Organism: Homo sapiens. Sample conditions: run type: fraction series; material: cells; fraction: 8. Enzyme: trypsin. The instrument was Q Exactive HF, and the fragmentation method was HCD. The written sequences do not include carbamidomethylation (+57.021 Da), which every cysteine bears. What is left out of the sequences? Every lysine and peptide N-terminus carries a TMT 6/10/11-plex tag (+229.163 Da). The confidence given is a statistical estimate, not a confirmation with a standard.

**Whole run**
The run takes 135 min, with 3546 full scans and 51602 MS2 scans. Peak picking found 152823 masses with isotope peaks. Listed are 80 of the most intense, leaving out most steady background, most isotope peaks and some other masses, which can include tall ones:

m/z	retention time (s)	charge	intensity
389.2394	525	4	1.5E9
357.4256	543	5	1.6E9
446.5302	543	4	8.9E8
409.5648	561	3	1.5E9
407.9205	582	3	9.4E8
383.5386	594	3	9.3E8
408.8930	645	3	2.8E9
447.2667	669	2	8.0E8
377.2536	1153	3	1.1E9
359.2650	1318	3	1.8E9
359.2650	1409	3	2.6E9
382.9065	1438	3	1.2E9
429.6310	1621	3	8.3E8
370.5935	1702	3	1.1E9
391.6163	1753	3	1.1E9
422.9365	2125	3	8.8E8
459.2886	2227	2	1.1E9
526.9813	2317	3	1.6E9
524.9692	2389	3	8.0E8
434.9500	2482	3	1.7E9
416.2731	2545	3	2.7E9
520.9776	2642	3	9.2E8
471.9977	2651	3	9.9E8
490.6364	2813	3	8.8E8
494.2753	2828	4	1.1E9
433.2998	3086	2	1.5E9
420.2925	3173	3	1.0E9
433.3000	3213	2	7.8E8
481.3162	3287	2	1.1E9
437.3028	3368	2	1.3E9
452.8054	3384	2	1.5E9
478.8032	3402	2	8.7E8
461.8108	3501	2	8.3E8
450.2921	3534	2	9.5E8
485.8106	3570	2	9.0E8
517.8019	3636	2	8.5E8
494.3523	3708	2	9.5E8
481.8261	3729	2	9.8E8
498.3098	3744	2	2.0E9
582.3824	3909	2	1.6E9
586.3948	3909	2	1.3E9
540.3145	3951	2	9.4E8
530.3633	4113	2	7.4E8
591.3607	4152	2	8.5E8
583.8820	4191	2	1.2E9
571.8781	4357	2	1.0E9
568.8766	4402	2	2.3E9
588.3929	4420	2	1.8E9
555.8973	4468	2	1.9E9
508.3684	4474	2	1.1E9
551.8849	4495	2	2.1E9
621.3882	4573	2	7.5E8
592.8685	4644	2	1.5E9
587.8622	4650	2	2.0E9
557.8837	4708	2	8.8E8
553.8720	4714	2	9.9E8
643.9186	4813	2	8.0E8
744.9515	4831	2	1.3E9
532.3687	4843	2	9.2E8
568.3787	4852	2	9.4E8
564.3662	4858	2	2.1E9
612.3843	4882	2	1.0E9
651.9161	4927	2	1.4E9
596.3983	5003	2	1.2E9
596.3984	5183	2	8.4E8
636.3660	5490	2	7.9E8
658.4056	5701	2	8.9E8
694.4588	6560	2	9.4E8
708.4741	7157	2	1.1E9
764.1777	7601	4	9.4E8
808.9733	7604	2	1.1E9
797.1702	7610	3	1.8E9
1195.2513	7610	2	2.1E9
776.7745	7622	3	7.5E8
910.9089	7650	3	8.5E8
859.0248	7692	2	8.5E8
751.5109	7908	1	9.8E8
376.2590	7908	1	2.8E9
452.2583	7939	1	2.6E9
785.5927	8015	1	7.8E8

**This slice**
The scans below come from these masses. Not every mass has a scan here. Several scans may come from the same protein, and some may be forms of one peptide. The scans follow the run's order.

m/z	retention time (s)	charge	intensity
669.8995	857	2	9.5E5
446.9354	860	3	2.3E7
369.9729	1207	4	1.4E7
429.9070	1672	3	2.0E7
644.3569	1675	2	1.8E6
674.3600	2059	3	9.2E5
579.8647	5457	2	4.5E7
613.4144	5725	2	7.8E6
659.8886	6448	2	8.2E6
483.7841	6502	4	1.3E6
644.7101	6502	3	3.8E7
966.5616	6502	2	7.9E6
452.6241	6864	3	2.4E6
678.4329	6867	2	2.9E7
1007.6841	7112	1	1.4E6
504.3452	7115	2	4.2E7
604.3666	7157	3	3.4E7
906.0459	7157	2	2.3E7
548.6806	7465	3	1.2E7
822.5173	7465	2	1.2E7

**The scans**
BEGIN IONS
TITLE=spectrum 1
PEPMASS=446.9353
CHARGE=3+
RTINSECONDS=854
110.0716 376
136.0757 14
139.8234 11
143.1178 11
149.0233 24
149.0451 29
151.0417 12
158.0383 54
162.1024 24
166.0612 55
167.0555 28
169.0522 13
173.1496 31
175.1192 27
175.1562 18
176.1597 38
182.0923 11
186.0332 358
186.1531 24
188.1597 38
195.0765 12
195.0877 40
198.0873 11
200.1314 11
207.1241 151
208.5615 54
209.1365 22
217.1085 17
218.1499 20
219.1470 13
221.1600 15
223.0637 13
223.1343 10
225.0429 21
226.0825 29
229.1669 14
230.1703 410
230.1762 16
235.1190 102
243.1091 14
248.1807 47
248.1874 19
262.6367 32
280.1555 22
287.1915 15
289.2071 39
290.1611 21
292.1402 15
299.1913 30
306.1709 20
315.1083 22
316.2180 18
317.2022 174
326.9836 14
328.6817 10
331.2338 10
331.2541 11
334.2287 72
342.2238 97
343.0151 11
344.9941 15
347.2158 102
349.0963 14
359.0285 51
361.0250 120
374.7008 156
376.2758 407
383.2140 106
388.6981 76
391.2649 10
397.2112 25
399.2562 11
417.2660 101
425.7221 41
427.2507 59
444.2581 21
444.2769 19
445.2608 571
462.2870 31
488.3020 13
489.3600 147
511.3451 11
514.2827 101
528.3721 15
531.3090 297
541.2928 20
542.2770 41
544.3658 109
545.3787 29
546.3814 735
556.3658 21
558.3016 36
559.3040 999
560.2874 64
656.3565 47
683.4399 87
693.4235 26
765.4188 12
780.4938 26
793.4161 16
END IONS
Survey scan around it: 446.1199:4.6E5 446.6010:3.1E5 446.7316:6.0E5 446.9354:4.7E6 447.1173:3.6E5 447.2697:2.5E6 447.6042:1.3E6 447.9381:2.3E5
Annotated peaks:
376.2758	y1 +K
489.3600	y2 +L
546.3814	y3 +G
683.4399	y4 +H
342.2238	y4²⁺
780.4938	y5 +P
317.2022	b1 +S
445.2608	b2 +Q
559.3040	b3 +N
656.3565	b4 +P
793.4161	b5 +H
397.2112	b5²⁺
425.7221	b6²⁺ +G
528.3721	y3-H2O
427.2507	b2-H2O
541.2928	b3-H2O
542.2770	b3-NH3
388.6981	b5-NH3²⁺
289.2071	a1
417.2660	a2
531.3090	a3
765.4188	a5
195.0877	internal HG
207.1241	internal PH-CO
235.1190	internal PH
243.1091	internal QN
292.1402	internal PHG
110.0716	immonium H
230.1703	intact tag
Likeliest peptide: SQNPHGLK
How sure: 0.99
Protein: Cullin-1 (CUL1, Q13616)

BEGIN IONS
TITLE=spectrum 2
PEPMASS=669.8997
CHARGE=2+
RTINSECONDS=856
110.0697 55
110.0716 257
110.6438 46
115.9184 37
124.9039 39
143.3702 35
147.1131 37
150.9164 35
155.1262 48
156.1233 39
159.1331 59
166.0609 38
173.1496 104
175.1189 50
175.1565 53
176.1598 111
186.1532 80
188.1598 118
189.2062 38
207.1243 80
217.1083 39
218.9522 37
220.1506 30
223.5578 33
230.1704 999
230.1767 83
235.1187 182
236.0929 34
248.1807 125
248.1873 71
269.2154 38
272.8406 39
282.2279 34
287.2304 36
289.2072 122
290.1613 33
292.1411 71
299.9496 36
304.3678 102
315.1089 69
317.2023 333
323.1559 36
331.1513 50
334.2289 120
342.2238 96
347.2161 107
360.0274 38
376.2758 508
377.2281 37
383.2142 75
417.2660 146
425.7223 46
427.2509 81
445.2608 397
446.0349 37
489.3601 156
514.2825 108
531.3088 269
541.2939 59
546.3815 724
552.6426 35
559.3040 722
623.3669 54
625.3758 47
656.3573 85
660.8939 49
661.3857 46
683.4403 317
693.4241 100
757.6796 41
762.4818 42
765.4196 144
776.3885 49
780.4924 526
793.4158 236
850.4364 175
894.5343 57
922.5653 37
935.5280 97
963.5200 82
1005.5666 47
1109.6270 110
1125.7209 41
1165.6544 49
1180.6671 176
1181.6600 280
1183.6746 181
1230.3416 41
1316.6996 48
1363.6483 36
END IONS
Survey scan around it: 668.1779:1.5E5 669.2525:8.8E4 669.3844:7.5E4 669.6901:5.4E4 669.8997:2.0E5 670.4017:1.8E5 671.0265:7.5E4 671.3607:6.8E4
The same neutral mass as scan 1, at another charge and at about the same time. The peaks in common include that scan's b5, b6²⁺, y1, y2, y3, y4, y4²⁺ and y5.
Annotated peaks:
376.2758	y1 +K
489.3601	y2 +L
546.3815	y3 +G
683.4403	y4 +H
342.2238	y4²⁺
780.4924	y5 +P
894.5343	y6 +N
317.2023	b1 +S
445.2608	b2 +Q
559.3040	b3 +N
656.3573	b4 +P
793.4158	b5 +H
850.4364	b6 +G
425.7223	b6²⁺
963.5200	b7 +L
1005.5666	y7-NH3
427.2509	b2-H2O
541.2939	b3-H2O
776.3885	b5-NH3
289.2072	a1
417.2660	a2
531.3088	a3
765.4196	a5
935.5280	a7
660.8939	parent-H2O²⁺
661.3857	parent-NH3²⁺
207.1243	internal PH-CO
235.1187	internal PH
292.1411	internal PHG
110.0716	immonium H
230.1704	intact tag
Likeliest peptide: SQNPHGLK
How sure: 0.99
Protein: Cullin-1 (CUL1, Q13616)

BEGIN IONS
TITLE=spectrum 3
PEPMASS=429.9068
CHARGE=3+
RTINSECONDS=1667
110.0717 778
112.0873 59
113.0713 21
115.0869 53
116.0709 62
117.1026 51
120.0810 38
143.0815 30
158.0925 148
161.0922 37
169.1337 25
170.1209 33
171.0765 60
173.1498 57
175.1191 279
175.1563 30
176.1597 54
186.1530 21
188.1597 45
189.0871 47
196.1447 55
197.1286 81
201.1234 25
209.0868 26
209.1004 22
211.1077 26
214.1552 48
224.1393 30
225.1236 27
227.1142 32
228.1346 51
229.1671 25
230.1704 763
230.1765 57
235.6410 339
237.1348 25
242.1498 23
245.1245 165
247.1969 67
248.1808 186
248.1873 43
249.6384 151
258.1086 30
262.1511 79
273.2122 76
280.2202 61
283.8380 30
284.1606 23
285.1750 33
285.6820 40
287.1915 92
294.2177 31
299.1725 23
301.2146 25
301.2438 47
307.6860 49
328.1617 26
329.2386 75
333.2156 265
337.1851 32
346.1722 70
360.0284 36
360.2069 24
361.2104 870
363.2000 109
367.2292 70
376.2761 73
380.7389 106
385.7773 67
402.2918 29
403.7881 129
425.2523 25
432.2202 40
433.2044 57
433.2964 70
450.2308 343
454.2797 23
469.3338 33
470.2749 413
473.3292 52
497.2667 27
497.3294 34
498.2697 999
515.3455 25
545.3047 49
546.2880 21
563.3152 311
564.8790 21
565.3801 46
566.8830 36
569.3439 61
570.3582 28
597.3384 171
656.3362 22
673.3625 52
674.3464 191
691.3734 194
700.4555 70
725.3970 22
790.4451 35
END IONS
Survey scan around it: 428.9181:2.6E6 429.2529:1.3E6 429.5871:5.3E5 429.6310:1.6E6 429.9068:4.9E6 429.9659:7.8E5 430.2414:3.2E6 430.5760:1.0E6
Annotated peaks:
175.1191	y1 +R
262.1511	y2 +S
363.2000	y3 +T
450.2308	y4 +S
563.3152	y5 +L
691.3734	y6 +Q
790.4451	y7 +V
361.2104	b1 +M
498.2697	b2 +H
249.6384	b2²⁺
597.3384	b3 +V
299.1725	b3²⁺
725.3970	b4 +Q
158.0925	y1-NH3
245.1245	y2-NH3
346.1722	y3-NH3
432.2202	y4-H2O
433.2044	y4-NH3
545.3047	y5-H2O
546.2880	y5-NH3
673.3625	y6-H2O
674.3464	y6-NH3
337.1851	y6-H2O²⁺
333.2156	a1
470.2749	a2
569.3439	a3
161.0922	internal ST-CO
171.0765	internal ST-H2O
189.0871	internal ST
201.1234	internal LS
214.1552	internal QL-CO
228.1346	internal VQ
237.1348	internal HV
242.1498	internal QL
110.0717	immonium H
112.0873	immonium R-NH3
230.1704	intact tag
Likeliest peptide: MHVQLSTSR
How sure: 0.99
Protein: RNA-binding protein 4 (RBM4, Q9BWF3) (or a close relative)

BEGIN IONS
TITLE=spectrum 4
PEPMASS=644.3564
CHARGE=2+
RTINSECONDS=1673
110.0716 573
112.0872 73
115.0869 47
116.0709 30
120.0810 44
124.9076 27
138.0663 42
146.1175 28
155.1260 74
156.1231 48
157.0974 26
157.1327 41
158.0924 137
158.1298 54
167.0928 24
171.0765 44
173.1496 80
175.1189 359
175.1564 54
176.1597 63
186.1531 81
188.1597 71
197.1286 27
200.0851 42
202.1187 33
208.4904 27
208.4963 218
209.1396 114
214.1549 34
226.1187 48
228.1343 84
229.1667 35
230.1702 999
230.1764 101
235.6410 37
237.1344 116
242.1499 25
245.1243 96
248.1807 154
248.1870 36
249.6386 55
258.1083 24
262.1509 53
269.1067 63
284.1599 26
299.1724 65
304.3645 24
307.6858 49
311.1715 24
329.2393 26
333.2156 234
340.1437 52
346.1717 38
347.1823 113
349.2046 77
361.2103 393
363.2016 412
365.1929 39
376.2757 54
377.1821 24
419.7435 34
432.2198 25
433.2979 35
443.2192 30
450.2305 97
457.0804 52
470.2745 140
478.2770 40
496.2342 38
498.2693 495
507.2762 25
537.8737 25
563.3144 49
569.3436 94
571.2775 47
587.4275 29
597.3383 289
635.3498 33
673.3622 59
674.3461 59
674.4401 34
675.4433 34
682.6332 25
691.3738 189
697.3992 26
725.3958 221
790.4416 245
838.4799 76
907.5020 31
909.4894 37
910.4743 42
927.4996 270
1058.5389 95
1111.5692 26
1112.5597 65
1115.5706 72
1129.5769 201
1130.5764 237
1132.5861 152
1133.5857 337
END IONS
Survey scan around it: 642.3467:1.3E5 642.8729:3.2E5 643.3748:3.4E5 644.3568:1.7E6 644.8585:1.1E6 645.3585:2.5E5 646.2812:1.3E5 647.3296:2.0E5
Same neutral mass as scan 3, in a different charge state and at about the same time. The peaks in common include scan 3's b4, y1, y2, y3, y4, y5, y6 and y7.
Annotated peaks:
175.1189	y1 +R
262.1509	y2 +S
363.2016	y3 +T
450.2305	y4 +S
563.3144	y5 +L
691.3738	y6 +Q
790.4416	y7 +V
927.4996	y8 +H
361.2103	b1 +M
498.2693	b2 +H
597.3383	b3 +V
725.3958	b4 +Q
838.4799	b5 +L
419.7435	b5²⁺
158.0924	y1-NH3
245.1243	y2-NH3
346.1717	y3-NH3
432.2198	y4-H2O
673.3622	y6-H2O
674.3461	y6-NH3
909.4894	y8-H2O
910.4743	y8-NH3
907.5020	b6-H2O
333.2156	a1
470.2745	a2
569.3436	a3
697.3992	a4
635.3498	parent-H2O²⁺
209.1396	internal HV-CO
214.1549	internal QL-CO
228.1343	internal VQ
237.1344	internal HV
242.1499	internal QL
365.1929	internal HVQ
478.2770	internal HVQL
110.0716	immonium H
112.0872	immonium R-NH3
230.1702	intact tag
Likeliest peptide: MHVQLSTSR
How sure: 0.99
Protein: RNA-binding protein 4 (RBM4, Q9BWF3) (or a close relative)

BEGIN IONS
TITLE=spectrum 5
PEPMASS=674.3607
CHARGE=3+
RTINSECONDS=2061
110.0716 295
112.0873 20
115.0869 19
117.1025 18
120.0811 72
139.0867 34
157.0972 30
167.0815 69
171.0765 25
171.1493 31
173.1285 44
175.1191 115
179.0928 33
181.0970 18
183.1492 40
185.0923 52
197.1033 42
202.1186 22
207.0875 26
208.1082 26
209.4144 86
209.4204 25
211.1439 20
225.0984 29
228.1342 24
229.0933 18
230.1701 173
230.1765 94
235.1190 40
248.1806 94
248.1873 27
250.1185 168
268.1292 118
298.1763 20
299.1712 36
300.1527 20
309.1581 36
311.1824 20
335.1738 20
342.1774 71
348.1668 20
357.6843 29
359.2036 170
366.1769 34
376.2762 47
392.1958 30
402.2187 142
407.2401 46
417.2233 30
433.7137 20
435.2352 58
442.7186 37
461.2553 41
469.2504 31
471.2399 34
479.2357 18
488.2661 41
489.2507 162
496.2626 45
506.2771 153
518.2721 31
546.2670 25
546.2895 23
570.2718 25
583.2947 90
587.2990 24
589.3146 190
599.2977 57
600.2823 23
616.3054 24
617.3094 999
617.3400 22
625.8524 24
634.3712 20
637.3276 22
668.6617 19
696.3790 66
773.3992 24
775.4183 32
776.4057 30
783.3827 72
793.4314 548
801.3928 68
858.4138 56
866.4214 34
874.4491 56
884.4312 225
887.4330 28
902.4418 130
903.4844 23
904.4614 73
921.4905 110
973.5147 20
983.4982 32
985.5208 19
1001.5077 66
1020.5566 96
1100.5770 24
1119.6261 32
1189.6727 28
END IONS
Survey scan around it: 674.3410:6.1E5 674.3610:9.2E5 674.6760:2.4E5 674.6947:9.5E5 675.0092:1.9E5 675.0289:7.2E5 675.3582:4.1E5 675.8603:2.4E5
Annotated peaks:
175.1191	y1 +R
359.2036	y3 +PS
496.2626	y4 +H
583.2947	y5 +S
696.3790	y6 +L
793.4314	y7 +P
921.4905	y8 +Q
1020.5566	y9 +V
1119.6261	y10 +V
402.2187	b2 +GD
489.2507	b3 +S
617.3094	b4 +Q
801.3928	b6 +PS
902.4418	b7 +T
1001.5077	b8 +V
1100.5770	b9 +V
342.1774	y3-NH3
479.2357	y4-NH3
775.4183	y7-H2O
776.4057	y7-NH3
903.4844	y8-H2O
904.4614	y8-NH3
471.2399	b3-H2O
599.2977	b4-H2O
600.2823	b4-NH3
783.3827	b6-H2O
884.4312	b7-H2O
983.4982	b8-H2O
589.3146	a4
773.3992	a6
874.4491	a7
973.5147	a8
157.0972	internal PS-CO
167.0815	internal PS-H2O
183.1492	internal PL-CO
185.0923	internal PS
197.1033	internal SH-CO
207.0875	internal SH-H2O
211.1439	internal PL
225.0984	internal SH
228.1342	internal VQ
235.1190	internal HP
298.1763	internal PLS
435.2352	internal PLSH
110.0716	immonium H
112.0873	immonium R-NH3
230.1701	intact tag
Likeliest peptide: GDSQPSTVVQPLSHPSR
How sure: 0.99
Protein: Isoform B of Annexin A13 (ANXA13, P27216-2)

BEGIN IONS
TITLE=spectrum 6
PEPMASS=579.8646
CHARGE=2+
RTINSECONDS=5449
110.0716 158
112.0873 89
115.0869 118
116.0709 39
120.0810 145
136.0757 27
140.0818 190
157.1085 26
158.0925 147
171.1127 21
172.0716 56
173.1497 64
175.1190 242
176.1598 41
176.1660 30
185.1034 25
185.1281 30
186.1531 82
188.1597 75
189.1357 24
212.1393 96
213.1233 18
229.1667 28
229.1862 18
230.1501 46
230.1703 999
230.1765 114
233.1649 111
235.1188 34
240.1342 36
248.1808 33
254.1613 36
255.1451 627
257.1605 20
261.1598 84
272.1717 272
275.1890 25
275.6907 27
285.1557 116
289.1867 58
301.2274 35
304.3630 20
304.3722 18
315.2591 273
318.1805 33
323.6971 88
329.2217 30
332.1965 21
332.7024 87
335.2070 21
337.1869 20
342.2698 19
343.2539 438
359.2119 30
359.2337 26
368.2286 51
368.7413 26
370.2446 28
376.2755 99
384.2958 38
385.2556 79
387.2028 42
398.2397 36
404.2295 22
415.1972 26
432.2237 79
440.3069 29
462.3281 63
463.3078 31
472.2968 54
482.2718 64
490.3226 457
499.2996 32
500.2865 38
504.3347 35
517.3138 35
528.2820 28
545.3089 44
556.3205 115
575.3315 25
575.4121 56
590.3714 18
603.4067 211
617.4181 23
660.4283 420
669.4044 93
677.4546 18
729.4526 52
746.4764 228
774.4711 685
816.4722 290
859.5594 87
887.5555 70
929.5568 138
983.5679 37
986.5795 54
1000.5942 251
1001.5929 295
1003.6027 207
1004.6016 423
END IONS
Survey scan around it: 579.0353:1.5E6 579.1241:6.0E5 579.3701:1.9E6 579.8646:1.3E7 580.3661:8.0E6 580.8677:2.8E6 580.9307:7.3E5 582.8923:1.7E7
Annotated peaks:
175.1190	y1 +R
272.1717	y2 +P
385.2556	y3 +L
499.2996	y4 +N
556.3205	y5 +G
669.4044	y6 +I
335.2070	y6²⁺
816.4722	y7 +F
343.2539	b1 +L
490.3226	b2 +F
603.4067	b3 +I
660.4283	b4 +G
774.4711	b5 +N
887.5555	b6 +L
157.1085	y1-H2O
158.0925	y1-NH3
254.1613	y2-H2O
255.1451	y2-NH3
368.2286	y3-NH3
482.2718	y4-NH3
315.2591	a1
462.3281	a2
575.4121	a3
746.4764	a5
859.5594	a6
171.1127	internal IG
172.0716	internal GN
233.1649	internal FI-CO
261.1598	internal FI
285.1557	internal IGN
318.1805	internal FIG
398.2397	internal IGNL
432.2237	internal FIGN
112.0873	immonium R-NH3
120.0810	immonium F
230.1703	intact tag
Likeliest peptide: LFIGNLPR
How sure: 0.99
Protein: RNA-binding protein 4 (RBM4, Q9BWF3) (or a close relative)

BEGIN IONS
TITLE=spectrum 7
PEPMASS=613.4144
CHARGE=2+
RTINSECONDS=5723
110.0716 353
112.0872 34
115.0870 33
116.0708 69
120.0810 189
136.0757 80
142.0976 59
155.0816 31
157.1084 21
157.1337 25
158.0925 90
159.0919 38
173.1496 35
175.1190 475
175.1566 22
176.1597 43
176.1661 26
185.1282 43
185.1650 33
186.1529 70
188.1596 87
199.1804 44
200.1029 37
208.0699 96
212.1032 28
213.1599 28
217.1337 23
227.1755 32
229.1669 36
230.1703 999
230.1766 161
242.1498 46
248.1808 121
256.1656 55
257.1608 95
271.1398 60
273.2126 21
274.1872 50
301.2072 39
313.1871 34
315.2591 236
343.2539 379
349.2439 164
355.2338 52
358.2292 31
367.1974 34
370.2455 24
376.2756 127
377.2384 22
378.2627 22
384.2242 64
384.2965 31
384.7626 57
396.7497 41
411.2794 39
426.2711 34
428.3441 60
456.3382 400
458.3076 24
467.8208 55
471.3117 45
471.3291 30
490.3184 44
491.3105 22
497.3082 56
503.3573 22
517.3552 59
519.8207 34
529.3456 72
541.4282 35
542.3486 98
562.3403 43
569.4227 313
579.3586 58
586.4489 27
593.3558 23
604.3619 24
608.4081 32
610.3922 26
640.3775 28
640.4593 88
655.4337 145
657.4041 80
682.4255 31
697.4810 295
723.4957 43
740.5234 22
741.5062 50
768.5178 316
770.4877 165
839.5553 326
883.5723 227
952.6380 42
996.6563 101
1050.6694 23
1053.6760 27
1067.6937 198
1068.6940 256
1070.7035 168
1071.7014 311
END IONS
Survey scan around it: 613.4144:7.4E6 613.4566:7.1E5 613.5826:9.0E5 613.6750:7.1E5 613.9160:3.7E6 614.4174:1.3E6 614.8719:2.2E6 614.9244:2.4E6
Annotated peaks:
175.1190	y1 +R
274.1872	y2 +V
458.3076	y4 +AI
529.3456	y5 +A
657.4041	y6 +Q
770.4877	y7 +I
883.5723	y8 +L
343.2539	b1 +L
456.3382	b2 +L
569.4227	b3 +I
697.4810	b4 +Q
768.5178	b5 +A
839.5553	b6 +A
952.6380	b7 +I
157.1084	y1-H2O
158.0925	y1-NH3
257.1608	y2-NH3
370.2455	y3-NH3
640.3775	y6-NH3
377.2384	y7-NH3²⁺
315.2591	a1
428.3441	a2
541.4282	a3
740.5234	a5
256.1656	internal AAI
271.1398	internal QAA
313.1871	internal IQA
355.2338	internal LIQ
384.2242	internal IQAA
426.2711	internal LIQA
112.0872	immonium R-NH3
230.1703	intact tag
Likeliest peptide: LLIQAAIVR
How sure: 0.99
Protein: Cullin-1 (CUL1, Q13616)

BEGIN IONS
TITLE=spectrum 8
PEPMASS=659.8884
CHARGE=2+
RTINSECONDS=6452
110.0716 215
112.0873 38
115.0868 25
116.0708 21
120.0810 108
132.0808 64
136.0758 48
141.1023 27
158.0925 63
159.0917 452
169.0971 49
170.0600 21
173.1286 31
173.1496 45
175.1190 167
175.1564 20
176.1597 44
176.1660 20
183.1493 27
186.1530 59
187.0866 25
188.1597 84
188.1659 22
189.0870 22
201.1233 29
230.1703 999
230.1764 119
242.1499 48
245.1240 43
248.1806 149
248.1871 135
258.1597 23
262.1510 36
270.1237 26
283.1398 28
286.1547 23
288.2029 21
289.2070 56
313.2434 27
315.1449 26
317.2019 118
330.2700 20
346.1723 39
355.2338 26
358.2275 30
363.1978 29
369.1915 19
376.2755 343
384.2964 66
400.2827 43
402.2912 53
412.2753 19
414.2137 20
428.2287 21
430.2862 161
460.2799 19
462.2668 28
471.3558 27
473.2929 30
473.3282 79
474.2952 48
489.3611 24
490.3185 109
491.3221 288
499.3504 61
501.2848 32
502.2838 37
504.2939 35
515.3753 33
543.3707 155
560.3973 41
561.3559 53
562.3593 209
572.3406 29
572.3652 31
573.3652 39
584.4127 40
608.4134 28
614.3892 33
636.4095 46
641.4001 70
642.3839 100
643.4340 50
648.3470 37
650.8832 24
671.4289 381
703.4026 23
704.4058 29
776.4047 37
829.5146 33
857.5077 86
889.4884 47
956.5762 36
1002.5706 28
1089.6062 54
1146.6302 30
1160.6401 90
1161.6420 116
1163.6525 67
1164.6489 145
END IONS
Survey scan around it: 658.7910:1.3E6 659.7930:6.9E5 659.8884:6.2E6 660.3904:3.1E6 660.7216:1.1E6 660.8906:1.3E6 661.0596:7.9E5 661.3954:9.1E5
Annotated peaks:
175.1190	y1 +R
262.1510	y2 +S
363.1978	y3 +T
462.2668	y4 +V
648.3470	y5 +W
776.4047	y6 +Q
889.4884	y7 +L
1002.5706	y8 +L
317.2019	b1 +S
430.2862	b2 +L
543.3707	b3 +L
671.4289	b4 +Q
857.5077	b5 +W
956.5762	b6 +V
158.0925	y1-NH3
245.1240	y2-NH3
346.1723	y3-NH3
412.2753	b2-H2O
289.2070	a1
402.2912	a2
515.3753	a3
643.4340	a4
829.5146	a5
650.8832	parent-H2O²⁺
355.2338	internal LLQ
414.2137	internal QWV
428.2287	internal LQW
112.0873	immonium R-NH3
159.0917	immonium W
230.1703	intact tag
Likeliest peptide: SLLQWVTSR
How sure: 0.99
Protein: Protein farnesyltransferase subunit beta (FNTB, P49356)

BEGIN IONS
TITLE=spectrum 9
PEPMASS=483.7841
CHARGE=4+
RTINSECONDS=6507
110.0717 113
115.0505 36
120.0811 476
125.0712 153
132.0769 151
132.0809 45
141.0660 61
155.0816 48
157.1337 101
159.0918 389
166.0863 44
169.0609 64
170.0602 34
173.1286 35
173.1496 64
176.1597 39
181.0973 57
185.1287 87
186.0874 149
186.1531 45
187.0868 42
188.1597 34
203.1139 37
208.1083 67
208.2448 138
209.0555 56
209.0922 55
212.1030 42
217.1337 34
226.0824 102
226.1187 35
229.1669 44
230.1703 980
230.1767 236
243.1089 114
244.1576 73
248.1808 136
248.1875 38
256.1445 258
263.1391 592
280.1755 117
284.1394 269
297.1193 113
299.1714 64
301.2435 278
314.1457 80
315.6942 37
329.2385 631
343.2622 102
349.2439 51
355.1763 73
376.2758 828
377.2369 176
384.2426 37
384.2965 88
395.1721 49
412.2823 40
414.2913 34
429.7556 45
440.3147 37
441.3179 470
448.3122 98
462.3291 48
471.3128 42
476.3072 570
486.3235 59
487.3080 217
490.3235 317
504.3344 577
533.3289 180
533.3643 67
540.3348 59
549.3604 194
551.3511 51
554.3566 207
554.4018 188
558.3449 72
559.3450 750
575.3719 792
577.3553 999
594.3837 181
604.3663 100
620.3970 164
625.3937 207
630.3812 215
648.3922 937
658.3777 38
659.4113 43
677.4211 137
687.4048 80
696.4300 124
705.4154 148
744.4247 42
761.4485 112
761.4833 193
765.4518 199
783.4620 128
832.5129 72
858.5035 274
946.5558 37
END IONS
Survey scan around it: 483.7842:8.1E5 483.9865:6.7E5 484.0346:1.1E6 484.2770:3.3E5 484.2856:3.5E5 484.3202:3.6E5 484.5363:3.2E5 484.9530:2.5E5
Annotated peaks:
376.2758	y1 +K
504.3344	y2 +Q
575.3719	y3 +A
761.4485	y4 +W
858.5035	y5 +P
429.7556	y5²⁺
329.2385	b1 +V
476.3072	b2 +F
577.3553	b3 +T
648.3922	b4 +A
761.4833	b5 +I
832.5129	b6 +A
946.5558	b7 +N
486.3235	y2-H2O
487.3080	y2-NH3
244.1576	y2-NH3²⁺
558.3449	y3-NH3
744.4247	y4-NH3
559.3450	b3-H2O
630.3812	b4-H2O
301.2435	a1
448.3122	a2
549.3604	a3
620.3970	a4
157.1337	internal AI-CO
185.1287	internal AI
186.0874	internal AN
226.1187	internal QP
243.1089	internal NQ
256.1445	internal PW-CO
284.1394	internal PW
299.1714	internal IAN
314.1457	internal ANQ
355.1763	internal PWA
120.0811	immonium F
159.0918	immonium W
230.1703	intact tag
Likeliest peptide: VFTAIANQPWAQK
How sure: 0.99
Protein: 26S proteasome non-ATPase regulatory subunit 5 (PSMD5, Q16401)

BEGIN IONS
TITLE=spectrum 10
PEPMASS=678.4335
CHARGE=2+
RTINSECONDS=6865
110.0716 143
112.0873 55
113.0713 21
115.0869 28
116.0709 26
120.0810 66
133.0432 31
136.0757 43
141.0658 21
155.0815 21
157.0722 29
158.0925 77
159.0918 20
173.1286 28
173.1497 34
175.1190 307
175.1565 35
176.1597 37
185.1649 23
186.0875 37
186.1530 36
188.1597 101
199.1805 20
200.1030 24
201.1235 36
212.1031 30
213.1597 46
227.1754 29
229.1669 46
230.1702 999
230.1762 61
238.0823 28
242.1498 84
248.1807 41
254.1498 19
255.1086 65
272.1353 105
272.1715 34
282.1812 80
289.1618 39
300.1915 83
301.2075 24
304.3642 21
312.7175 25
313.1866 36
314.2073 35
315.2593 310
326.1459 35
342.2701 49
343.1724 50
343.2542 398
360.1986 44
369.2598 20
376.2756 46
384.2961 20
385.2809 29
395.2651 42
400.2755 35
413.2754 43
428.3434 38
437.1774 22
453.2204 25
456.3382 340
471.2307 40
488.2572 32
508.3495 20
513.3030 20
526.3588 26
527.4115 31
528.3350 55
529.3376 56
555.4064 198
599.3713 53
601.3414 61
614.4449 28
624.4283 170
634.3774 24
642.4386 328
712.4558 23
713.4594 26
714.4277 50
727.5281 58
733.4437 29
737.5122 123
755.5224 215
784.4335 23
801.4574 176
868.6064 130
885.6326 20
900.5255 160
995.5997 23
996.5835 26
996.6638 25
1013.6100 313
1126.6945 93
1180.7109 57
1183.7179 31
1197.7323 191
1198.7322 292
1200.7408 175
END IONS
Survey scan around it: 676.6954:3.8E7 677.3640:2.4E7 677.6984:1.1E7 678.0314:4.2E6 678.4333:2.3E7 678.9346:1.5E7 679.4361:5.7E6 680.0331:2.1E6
Annotated peaks:
175.1190	y1 +R
289.1618	y2 +N
360.1986	y3 +A
488.2572	y4 +Q
601.3414	y5 +L
714.4277	y6 +L
801.4574	y7 +S
900.5255	y8 +V
1013.6100	y9 +L
343.2542	b1 +I
456.3382	b2 +L
555.4064	b3 +V
642.4386	b4 +S
755.5224	b5 +L
868.6064	b6 +L
996.6638	b7 +Q
158.0925	y1-NH3
272.1353	y2-NH3
343.1724	y3-NH3
471.2307	y4-NH3
784.4335	y7-NH3
995.5997	y9-H2O
996.5835	y9-NH3
624.4283	b4-H2O
737.5122	b5-H2O
315.2593	a1
428.3434	a2
527.4115	a3
614.4449	a4
727.5281	a5
173.1286	internal SL-CO
185.1649	internal LV-CO
186.0875	internal AN
199.1805	internal LL-CO
200.1030	internal QA
201.1235	internal SL
213.1597	internal LV
227.1754	internal LL
242.1498	internal LQ
282.1812	internal LVS-H2O
300.1915	internal LVS
313.1866	internal LQA
314.2073	internal SLL
413.2754	internal LVSL
112.0873	immonium R-NH3
230.1702	intact tag
Likeliest peptide: ILVSLLQANR
How sure: 0.99
Protein: Isoform B of Annexin A13 (ANXA13, P27216-2) (or a close relative)

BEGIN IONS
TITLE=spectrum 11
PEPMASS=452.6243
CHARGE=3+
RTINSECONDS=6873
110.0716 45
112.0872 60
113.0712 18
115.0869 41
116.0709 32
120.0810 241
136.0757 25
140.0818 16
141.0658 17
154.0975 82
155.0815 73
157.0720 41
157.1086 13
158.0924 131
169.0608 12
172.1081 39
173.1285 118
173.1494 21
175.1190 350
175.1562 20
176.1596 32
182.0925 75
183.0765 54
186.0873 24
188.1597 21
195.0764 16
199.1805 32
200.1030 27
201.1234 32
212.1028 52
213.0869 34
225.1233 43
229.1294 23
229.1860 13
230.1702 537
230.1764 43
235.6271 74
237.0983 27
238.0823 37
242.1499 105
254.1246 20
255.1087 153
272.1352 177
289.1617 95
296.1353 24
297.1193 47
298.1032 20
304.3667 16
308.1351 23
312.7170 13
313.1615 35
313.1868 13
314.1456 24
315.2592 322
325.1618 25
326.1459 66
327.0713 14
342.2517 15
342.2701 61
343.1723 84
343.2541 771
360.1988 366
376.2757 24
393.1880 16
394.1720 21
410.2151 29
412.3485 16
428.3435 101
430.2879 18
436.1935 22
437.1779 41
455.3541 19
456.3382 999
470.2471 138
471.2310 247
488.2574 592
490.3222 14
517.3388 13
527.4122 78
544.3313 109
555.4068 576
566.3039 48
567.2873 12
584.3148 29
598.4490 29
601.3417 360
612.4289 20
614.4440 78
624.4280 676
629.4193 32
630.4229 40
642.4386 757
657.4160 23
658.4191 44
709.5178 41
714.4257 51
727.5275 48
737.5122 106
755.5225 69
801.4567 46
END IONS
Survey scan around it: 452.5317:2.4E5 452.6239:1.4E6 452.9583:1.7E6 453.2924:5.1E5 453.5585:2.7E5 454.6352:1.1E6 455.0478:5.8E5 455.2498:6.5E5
Same neutral mass as scan 10, at another charge and at about the same time. The peaks in common include scan 10's b5, y1, y2, y3, y4, y5, y6 and y7.
Annotated peaks:
175.1190	y1 +R
289.1617	y2 +N
360.1988	y3 +A
488.2574	y4 +Q
601.3417	y5 +L
714.4257	y6 +L
801.4567	y7 +S
343.2541	b1 +I
456.3382	b2 +L
555.4068	b3 +V
642.4386	b4 +S
755.5225	b5 +L
157.1086	y1-H2O
158.0924	y1-NH3
272.1352	y2-NH3
343.1723	y3-NH3
470.2471	y4-H2O
471.2310	y4-NH3
584.3148	y5-NH3
624.4280	b4-H2O
737.5122	b5-H2O
315.2592	a1
428.3435	a2
527.4122	a3
614.4440	a4
727.5275	a5
172.1081	internal QA-CO
173.1285	internal SL-CO
186.0873	internal AN
200.1030	internal QA
201.1234	internal SL
242.1499	internal LQ
313.1868	internal LQA
314.1456	internal QAN
112.0872	immonium R-NH3
230.1702	intact tag
Likeliest peptide: ILVSLLQANR
How sure: 0.99
Protein: Isoform B of Annexin A13 (ANXA13, P27216-2) (or a close relative)

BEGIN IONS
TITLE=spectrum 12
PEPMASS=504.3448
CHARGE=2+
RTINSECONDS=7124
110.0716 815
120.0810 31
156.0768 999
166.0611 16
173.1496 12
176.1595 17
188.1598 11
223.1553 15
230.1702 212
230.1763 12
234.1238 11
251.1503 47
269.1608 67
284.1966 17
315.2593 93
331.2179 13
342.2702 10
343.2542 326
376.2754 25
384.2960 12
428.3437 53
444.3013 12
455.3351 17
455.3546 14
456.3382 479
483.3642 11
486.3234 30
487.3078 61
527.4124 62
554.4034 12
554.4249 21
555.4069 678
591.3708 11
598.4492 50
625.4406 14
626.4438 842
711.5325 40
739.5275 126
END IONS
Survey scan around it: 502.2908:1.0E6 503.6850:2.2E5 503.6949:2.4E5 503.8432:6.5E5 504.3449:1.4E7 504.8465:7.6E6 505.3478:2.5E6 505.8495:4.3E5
Annotated peaks:
156.0768	y1 +H
269.1608	y2 +L
343.2542	b1 +L
456.3382	b2 +L
555.4069	b3 +V
626.4438	b4 +A
739.5275	b5 +L
251.1503	y2-H2O
315.2593	a1
428.3437	a2
527.4124	a3
598.4492	a4
711.5325	a5
284.1966	internal LVA
110.0716	immonium H
230.1702	intact tag
Likeliest peptide: LLVALLH
How sure: 0.95
Protein: Isoform B of Annexin A13 (ANXA13, P27216-2) (or a close relative)

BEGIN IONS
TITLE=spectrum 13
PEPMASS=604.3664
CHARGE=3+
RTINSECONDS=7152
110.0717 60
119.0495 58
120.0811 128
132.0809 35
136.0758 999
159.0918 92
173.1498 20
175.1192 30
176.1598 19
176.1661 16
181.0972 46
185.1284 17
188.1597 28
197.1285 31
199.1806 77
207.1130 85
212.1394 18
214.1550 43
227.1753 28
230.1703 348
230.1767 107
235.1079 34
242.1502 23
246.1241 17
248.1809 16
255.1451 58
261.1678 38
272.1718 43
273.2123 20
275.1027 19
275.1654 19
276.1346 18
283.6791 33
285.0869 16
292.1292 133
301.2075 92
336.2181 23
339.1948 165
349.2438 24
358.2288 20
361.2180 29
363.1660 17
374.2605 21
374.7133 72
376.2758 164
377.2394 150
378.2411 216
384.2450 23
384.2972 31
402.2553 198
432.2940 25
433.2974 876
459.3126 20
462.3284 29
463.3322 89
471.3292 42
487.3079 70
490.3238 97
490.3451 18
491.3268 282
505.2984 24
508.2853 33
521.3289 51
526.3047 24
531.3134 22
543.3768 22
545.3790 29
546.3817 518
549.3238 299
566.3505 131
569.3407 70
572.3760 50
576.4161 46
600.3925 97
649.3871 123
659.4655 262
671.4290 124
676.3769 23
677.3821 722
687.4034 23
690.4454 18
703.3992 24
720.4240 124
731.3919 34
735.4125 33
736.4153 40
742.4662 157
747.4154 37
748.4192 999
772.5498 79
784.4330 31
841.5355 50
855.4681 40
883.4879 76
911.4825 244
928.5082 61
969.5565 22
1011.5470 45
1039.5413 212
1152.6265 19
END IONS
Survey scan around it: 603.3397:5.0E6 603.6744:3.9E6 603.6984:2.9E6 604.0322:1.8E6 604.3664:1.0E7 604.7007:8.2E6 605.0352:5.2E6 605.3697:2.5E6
Annotated peaks:
376.2758	y1 +K
433.2974	y2 +G
546.3817	y3 +I
659.4655	y4 +L
772.5498	y5 +I
301.2075	b1 +A
402.2553	b2 +T
549.3238	b3 +F
677.3821	b4 +Q
748.4192	b5 +A
911.4825	b6 +Y
1039.5413	b7 +Q
1152.6265	b8 +I
384.2450	b2-H2O
531.3134	b3-H2O
731.3919	b5-NH3
273.2123	a1
374.2605	a2
521.3289	a3
649.3871	a4
720.4240	a5
883.4879	a6
1011.5470	a7
199.1806	internal IL-CO
207.1130	internal AY-CO
214.1550	internal QI-CO
227.1753	internal IL
235.1079	internal AY
242.1502	internal QI
276.1346	internal FQ
292.1292	internal YQ
363.1660	internal QAY
120.0811	immonium F
136.0758	immonium Y
230.1703	intact tag
Likeliest peptide: ATFQAYQILIGK
How sure: 0.99
Protein: Isoform B of Annexin A13 (ANXA13, P27216-2) (or a close relative)

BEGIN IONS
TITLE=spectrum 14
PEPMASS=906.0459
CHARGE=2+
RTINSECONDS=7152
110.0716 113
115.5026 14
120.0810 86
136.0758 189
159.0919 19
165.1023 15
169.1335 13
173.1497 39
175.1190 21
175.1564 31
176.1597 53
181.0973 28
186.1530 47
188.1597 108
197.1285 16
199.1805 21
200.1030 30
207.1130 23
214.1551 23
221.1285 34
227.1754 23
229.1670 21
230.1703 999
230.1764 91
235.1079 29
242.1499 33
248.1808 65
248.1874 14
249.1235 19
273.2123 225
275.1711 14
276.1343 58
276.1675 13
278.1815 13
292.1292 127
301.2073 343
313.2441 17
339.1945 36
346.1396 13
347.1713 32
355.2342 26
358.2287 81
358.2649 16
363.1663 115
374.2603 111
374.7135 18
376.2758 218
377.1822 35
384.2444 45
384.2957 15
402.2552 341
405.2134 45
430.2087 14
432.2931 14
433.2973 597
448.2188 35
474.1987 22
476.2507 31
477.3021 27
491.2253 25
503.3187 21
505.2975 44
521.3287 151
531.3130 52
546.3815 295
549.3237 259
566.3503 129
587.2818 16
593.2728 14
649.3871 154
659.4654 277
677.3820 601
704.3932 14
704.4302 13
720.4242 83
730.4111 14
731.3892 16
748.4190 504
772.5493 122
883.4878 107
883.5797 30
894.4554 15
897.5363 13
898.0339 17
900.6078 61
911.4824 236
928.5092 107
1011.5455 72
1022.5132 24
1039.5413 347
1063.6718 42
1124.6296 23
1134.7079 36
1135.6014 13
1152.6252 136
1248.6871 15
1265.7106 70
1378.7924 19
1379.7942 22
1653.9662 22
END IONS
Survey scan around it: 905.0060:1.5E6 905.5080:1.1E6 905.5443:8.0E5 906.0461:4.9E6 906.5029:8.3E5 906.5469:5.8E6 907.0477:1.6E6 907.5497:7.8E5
The same neutral mass as scan 13, in a different charge state and at about the same time. Shared peaks include that scan's b6, b7, b8, y1, y2, y3, y4 and y5.
Annotated peaks:
376.2758	y1 +K
433.2973	y2 +G
546.3815	y3 +I
659.4654	y4 +L
772.5493	y5 +I
900.6078	y6 +Q
1063.6718	y7 +Y
1134.7079	y8 +A
301.2073	b1 +A
402.2552	b2 +T
549.3237	b3 +F
677.3820	b4 +Q
748.4190	b5 +A
911.4824	b6 +Y
1039.5413	b7 +Q
1152.6252	b8 +I
1265.7106	b9 +L
1378.7924	b10 +I
358.2649	y1-H2O
883.5797	y6-NH3
384.2444	b2-H2O
531.3130	b3-H2O
730.4111	b5-H2O
731.3892	b5-NH3
894.4554	b6-NH3
1022.5132	b7-NH3
1135.6014	b8-NH3
1248.6871	b9-NH3
273.2123	a1
374.2603	a2
521.3287	a3
649.3871	a4
720.4242	a5
883.4878	a6
1011.5455	a7
1124.6296	a8
897.5363	parent-NH3²⁺
199.1805	internal IL-CO
200.1030	internal QA
207.1130	internal AY-CO
214.1551	internal QI-CO
221.1285	internal TF-CO
227.1754	internal IL
235.1079	internal AY
242.1499	internal QI
249.1235	internal TF
276.1343	internal FQ
292.1292	internal YQ
347.1713	internal FQA
355.2342	internal QIL
363.1663	internal QAY
377.1822	internal TFQ
405.2134	internal YQI
448.2188	internal TFQA
476.2507	internal AYQI
491.2253	internal QAYQ
120.0810	immonium F
136.0758	immonium Y
230.1703	intact tag
898.0339	parent-NH3²⁺ M+1
1379.7942	b10 M+1
Likeliest peptide: ATFQAYQILIGK
How sure: 0.99
Protein: Isoform B of Annexin A13 (ANXA13, P27216-2) (or a close relative)

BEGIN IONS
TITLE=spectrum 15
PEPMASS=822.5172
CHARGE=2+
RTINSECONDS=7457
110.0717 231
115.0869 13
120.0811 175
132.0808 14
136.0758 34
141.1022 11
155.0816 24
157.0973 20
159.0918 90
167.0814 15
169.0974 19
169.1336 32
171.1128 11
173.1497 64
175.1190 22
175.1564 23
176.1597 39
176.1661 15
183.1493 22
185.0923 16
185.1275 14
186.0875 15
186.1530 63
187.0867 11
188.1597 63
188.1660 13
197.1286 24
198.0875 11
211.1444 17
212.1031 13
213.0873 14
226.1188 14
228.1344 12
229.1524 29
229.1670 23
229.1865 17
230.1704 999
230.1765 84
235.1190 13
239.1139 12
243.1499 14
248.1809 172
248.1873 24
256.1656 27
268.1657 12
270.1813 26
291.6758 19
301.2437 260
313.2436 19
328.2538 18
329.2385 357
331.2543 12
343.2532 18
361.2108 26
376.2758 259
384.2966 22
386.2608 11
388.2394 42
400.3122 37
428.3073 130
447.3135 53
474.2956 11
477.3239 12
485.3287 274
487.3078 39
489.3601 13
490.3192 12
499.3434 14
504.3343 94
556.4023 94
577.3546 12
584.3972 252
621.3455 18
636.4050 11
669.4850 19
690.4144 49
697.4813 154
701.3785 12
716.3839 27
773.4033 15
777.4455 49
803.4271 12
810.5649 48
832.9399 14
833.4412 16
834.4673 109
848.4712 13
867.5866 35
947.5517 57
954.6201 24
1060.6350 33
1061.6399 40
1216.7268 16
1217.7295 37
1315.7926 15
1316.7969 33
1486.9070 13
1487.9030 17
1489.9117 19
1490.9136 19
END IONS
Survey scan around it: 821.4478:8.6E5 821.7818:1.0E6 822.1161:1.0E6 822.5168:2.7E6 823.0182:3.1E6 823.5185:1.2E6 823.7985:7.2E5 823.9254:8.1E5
Annotated peaks:
376.2758	y1 +K
504.3343	y2 +Q
690.4144	y3 +W
777.4455	y4 +S
834.4673	y5 +G
947.5517	y6 +L
1060.6350	y7 +L
1216.7268	y9 +GV
1315.7926	y10 +V
329.2385	b1 +V
428.3073	b2 +V
485.3287	b3 +G
584.3972	b4 +V
697.4813	b5 +L
810.5649	b6 +L
867.5866	b7 +G
954.6201	b8 +S
487.3078	y2-NH3
301.2437	a1
400.3122	a2
556.4023	a4
669.4850	a5
157.0973	internal VG
171.1128	internal LG
256.1656	internal VGV
270.1813	internal GVL
159.0918	immonium W
230.1704	intact tag
1061.6399	y7 M+1
Likeliest peptide: VVGVLLGSWQK
How sure: 0.99
Protein: 26S proteasome non-ATPase regulatory subunit 7 (PSMD7, P51665)

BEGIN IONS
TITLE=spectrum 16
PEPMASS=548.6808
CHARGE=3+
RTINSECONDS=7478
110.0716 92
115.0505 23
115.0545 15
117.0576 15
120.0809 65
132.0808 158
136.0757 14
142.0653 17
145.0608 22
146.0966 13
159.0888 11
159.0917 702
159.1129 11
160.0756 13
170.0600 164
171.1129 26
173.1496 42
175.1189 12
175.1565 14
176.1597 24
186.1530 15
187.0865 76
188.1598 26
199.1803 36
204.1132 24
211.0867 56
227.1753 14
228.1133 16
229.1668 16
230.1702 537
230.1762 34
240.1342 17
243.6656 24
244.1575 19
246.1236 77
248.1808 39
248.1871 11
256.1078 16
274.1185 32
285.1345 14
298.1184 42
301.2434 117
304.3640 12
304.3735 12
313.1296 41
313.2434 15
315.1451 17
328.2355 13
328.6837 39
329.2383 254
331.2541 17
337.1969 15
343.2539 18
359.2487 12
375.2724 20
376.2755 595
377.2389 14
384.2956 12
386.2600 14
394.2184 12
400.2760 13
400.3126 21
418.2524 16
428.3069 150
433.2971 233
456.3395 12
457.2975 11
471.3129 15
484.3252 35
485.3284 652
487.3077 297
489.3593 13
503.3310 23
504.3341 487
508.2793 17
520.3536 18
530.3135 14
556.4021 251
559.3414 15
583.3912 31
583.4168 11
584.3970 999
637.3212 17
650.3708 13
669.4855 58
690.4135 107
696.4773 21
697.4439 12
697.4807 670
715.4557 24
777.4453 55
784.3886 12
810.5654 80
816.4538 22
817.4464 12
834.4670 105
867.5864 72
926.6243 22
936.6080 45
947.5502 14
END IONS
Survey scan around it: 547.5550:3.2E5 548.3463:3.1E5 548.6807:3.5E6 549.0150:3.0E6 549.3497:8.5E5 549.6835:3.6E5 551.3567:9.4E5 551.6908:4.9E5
Same neutral mass as scan 15, at another charge and at about the same time. Shared peaks include scan 15's b6, b7, y1, y2, y3, y4, y5 and y6.
Annotated peaks:
376.2755	y1 +K
504.3341	y2 +Q
690.4135	y3 +W
777.4453	y4 +S
834.4670	y5 +G
947.5502	y6 +L
329.2383	b1 +V
428.3069	b2 +V
485.3284	b3 +G
584.3970	b4 +V
697.4807	b5 +L
810.5654	b6 +L
867.5864	b7 +G
359.2487	y1-NH3
487.3077	y2-NH3
244.1575	y2-NH3²⁺
337.1969	y3-NH3²⁺
816.4538	y5-H2O
817.4464	y5-NH3
936.6080	b8-H2O
301.2434	a1
400.3126	a2
556.4021	a4
669.4855	a5
145.0608	internal GS
171.1129	internal LG
199.1803	internal LL-CO
227.1753	internal LL
246.1236	internal SW-CO
256.1078	internal SW-H2O
274.1185	internal SW
315.1451	internal WQ
159.0917	immonium W
230.1702	intact tag
Likeliest peptide: VVGVLLGSWQK
How sure: 0.99
Protein: 26S proteasome non-ATPase regulatory subunit 7 (PSMD7, P51665)

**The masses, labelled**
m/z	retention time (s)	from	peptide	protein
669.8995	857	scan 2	SQNPHGLK	CUL1
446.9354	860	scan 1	SQNPHGLK	CUL1
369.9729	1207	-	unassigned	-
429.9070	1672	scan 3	MHVQLSTSR	RBM4 (or a close relative)
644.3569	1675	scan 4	MHVQLSTSR	RBM4 (or a close relative)
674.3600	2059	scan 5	GDSQPSTVVQPLSHPSR	ANXA13
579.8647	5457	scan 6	LFIGNLPR	RBM4 (or a close relative)
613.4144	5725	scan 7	LLIQAAIVR	CUL1
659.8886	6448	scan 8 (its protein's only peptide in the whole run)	SLLQWVTSR	FNTB (rests on one peptide)
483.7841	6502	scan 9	VFTAIANQPWAQK	PSMD5
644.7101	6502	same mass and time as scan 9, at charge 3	VFTAIANQPWAQK	PSMD5
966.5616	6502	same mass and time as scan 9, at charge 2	VFTAIANQPWAQK	PSMD5
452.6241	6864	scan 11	ILVSLLQANR	ANXA13 (or a close relative)
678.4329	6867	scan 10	ILVSLLQANR	ANXA13 (or a close relative)
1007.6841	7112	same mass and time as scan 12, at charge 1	LLVALLH	ANXA13 (or a close relative)
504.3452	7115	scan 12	LLVALLH	ANXA13 (or a close relative)
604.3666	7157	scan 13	ATFQAYQILIGK	ANXA13 (or a close relative)
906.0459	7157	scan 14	ATFQAYQILIGK	ANXA13 (or a close relative)
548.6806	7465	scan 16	VVGVLLGSWQK	PSMD7
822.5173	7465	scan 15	VVGVLLGSWQK	PSMD7

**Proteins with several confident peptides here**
- Scans 1, 2 and 7: 2 peptides of Cullin-1 (CUL1, Q13616). These scans cover residues 6-13 and 709-717 of its 776 residues.
- Scans 3, 4 and 6: 2 peptides of RNA-binding protein 4 (RBM4, Q9BWF3). These scans cover residues 4-11 and 141-149 of its 364 residues. Each could also come from a close relative.
- Scans 5, 10, 11, 12, 13 and 14: 4 peptides of Isoform B of Annexin A13 (ANXA13, P27216-2). These scans cover residues 21-37, 192-201, 248-259 and 351-357 of its 357 residues. 3 of the peptides could also come from a close relative.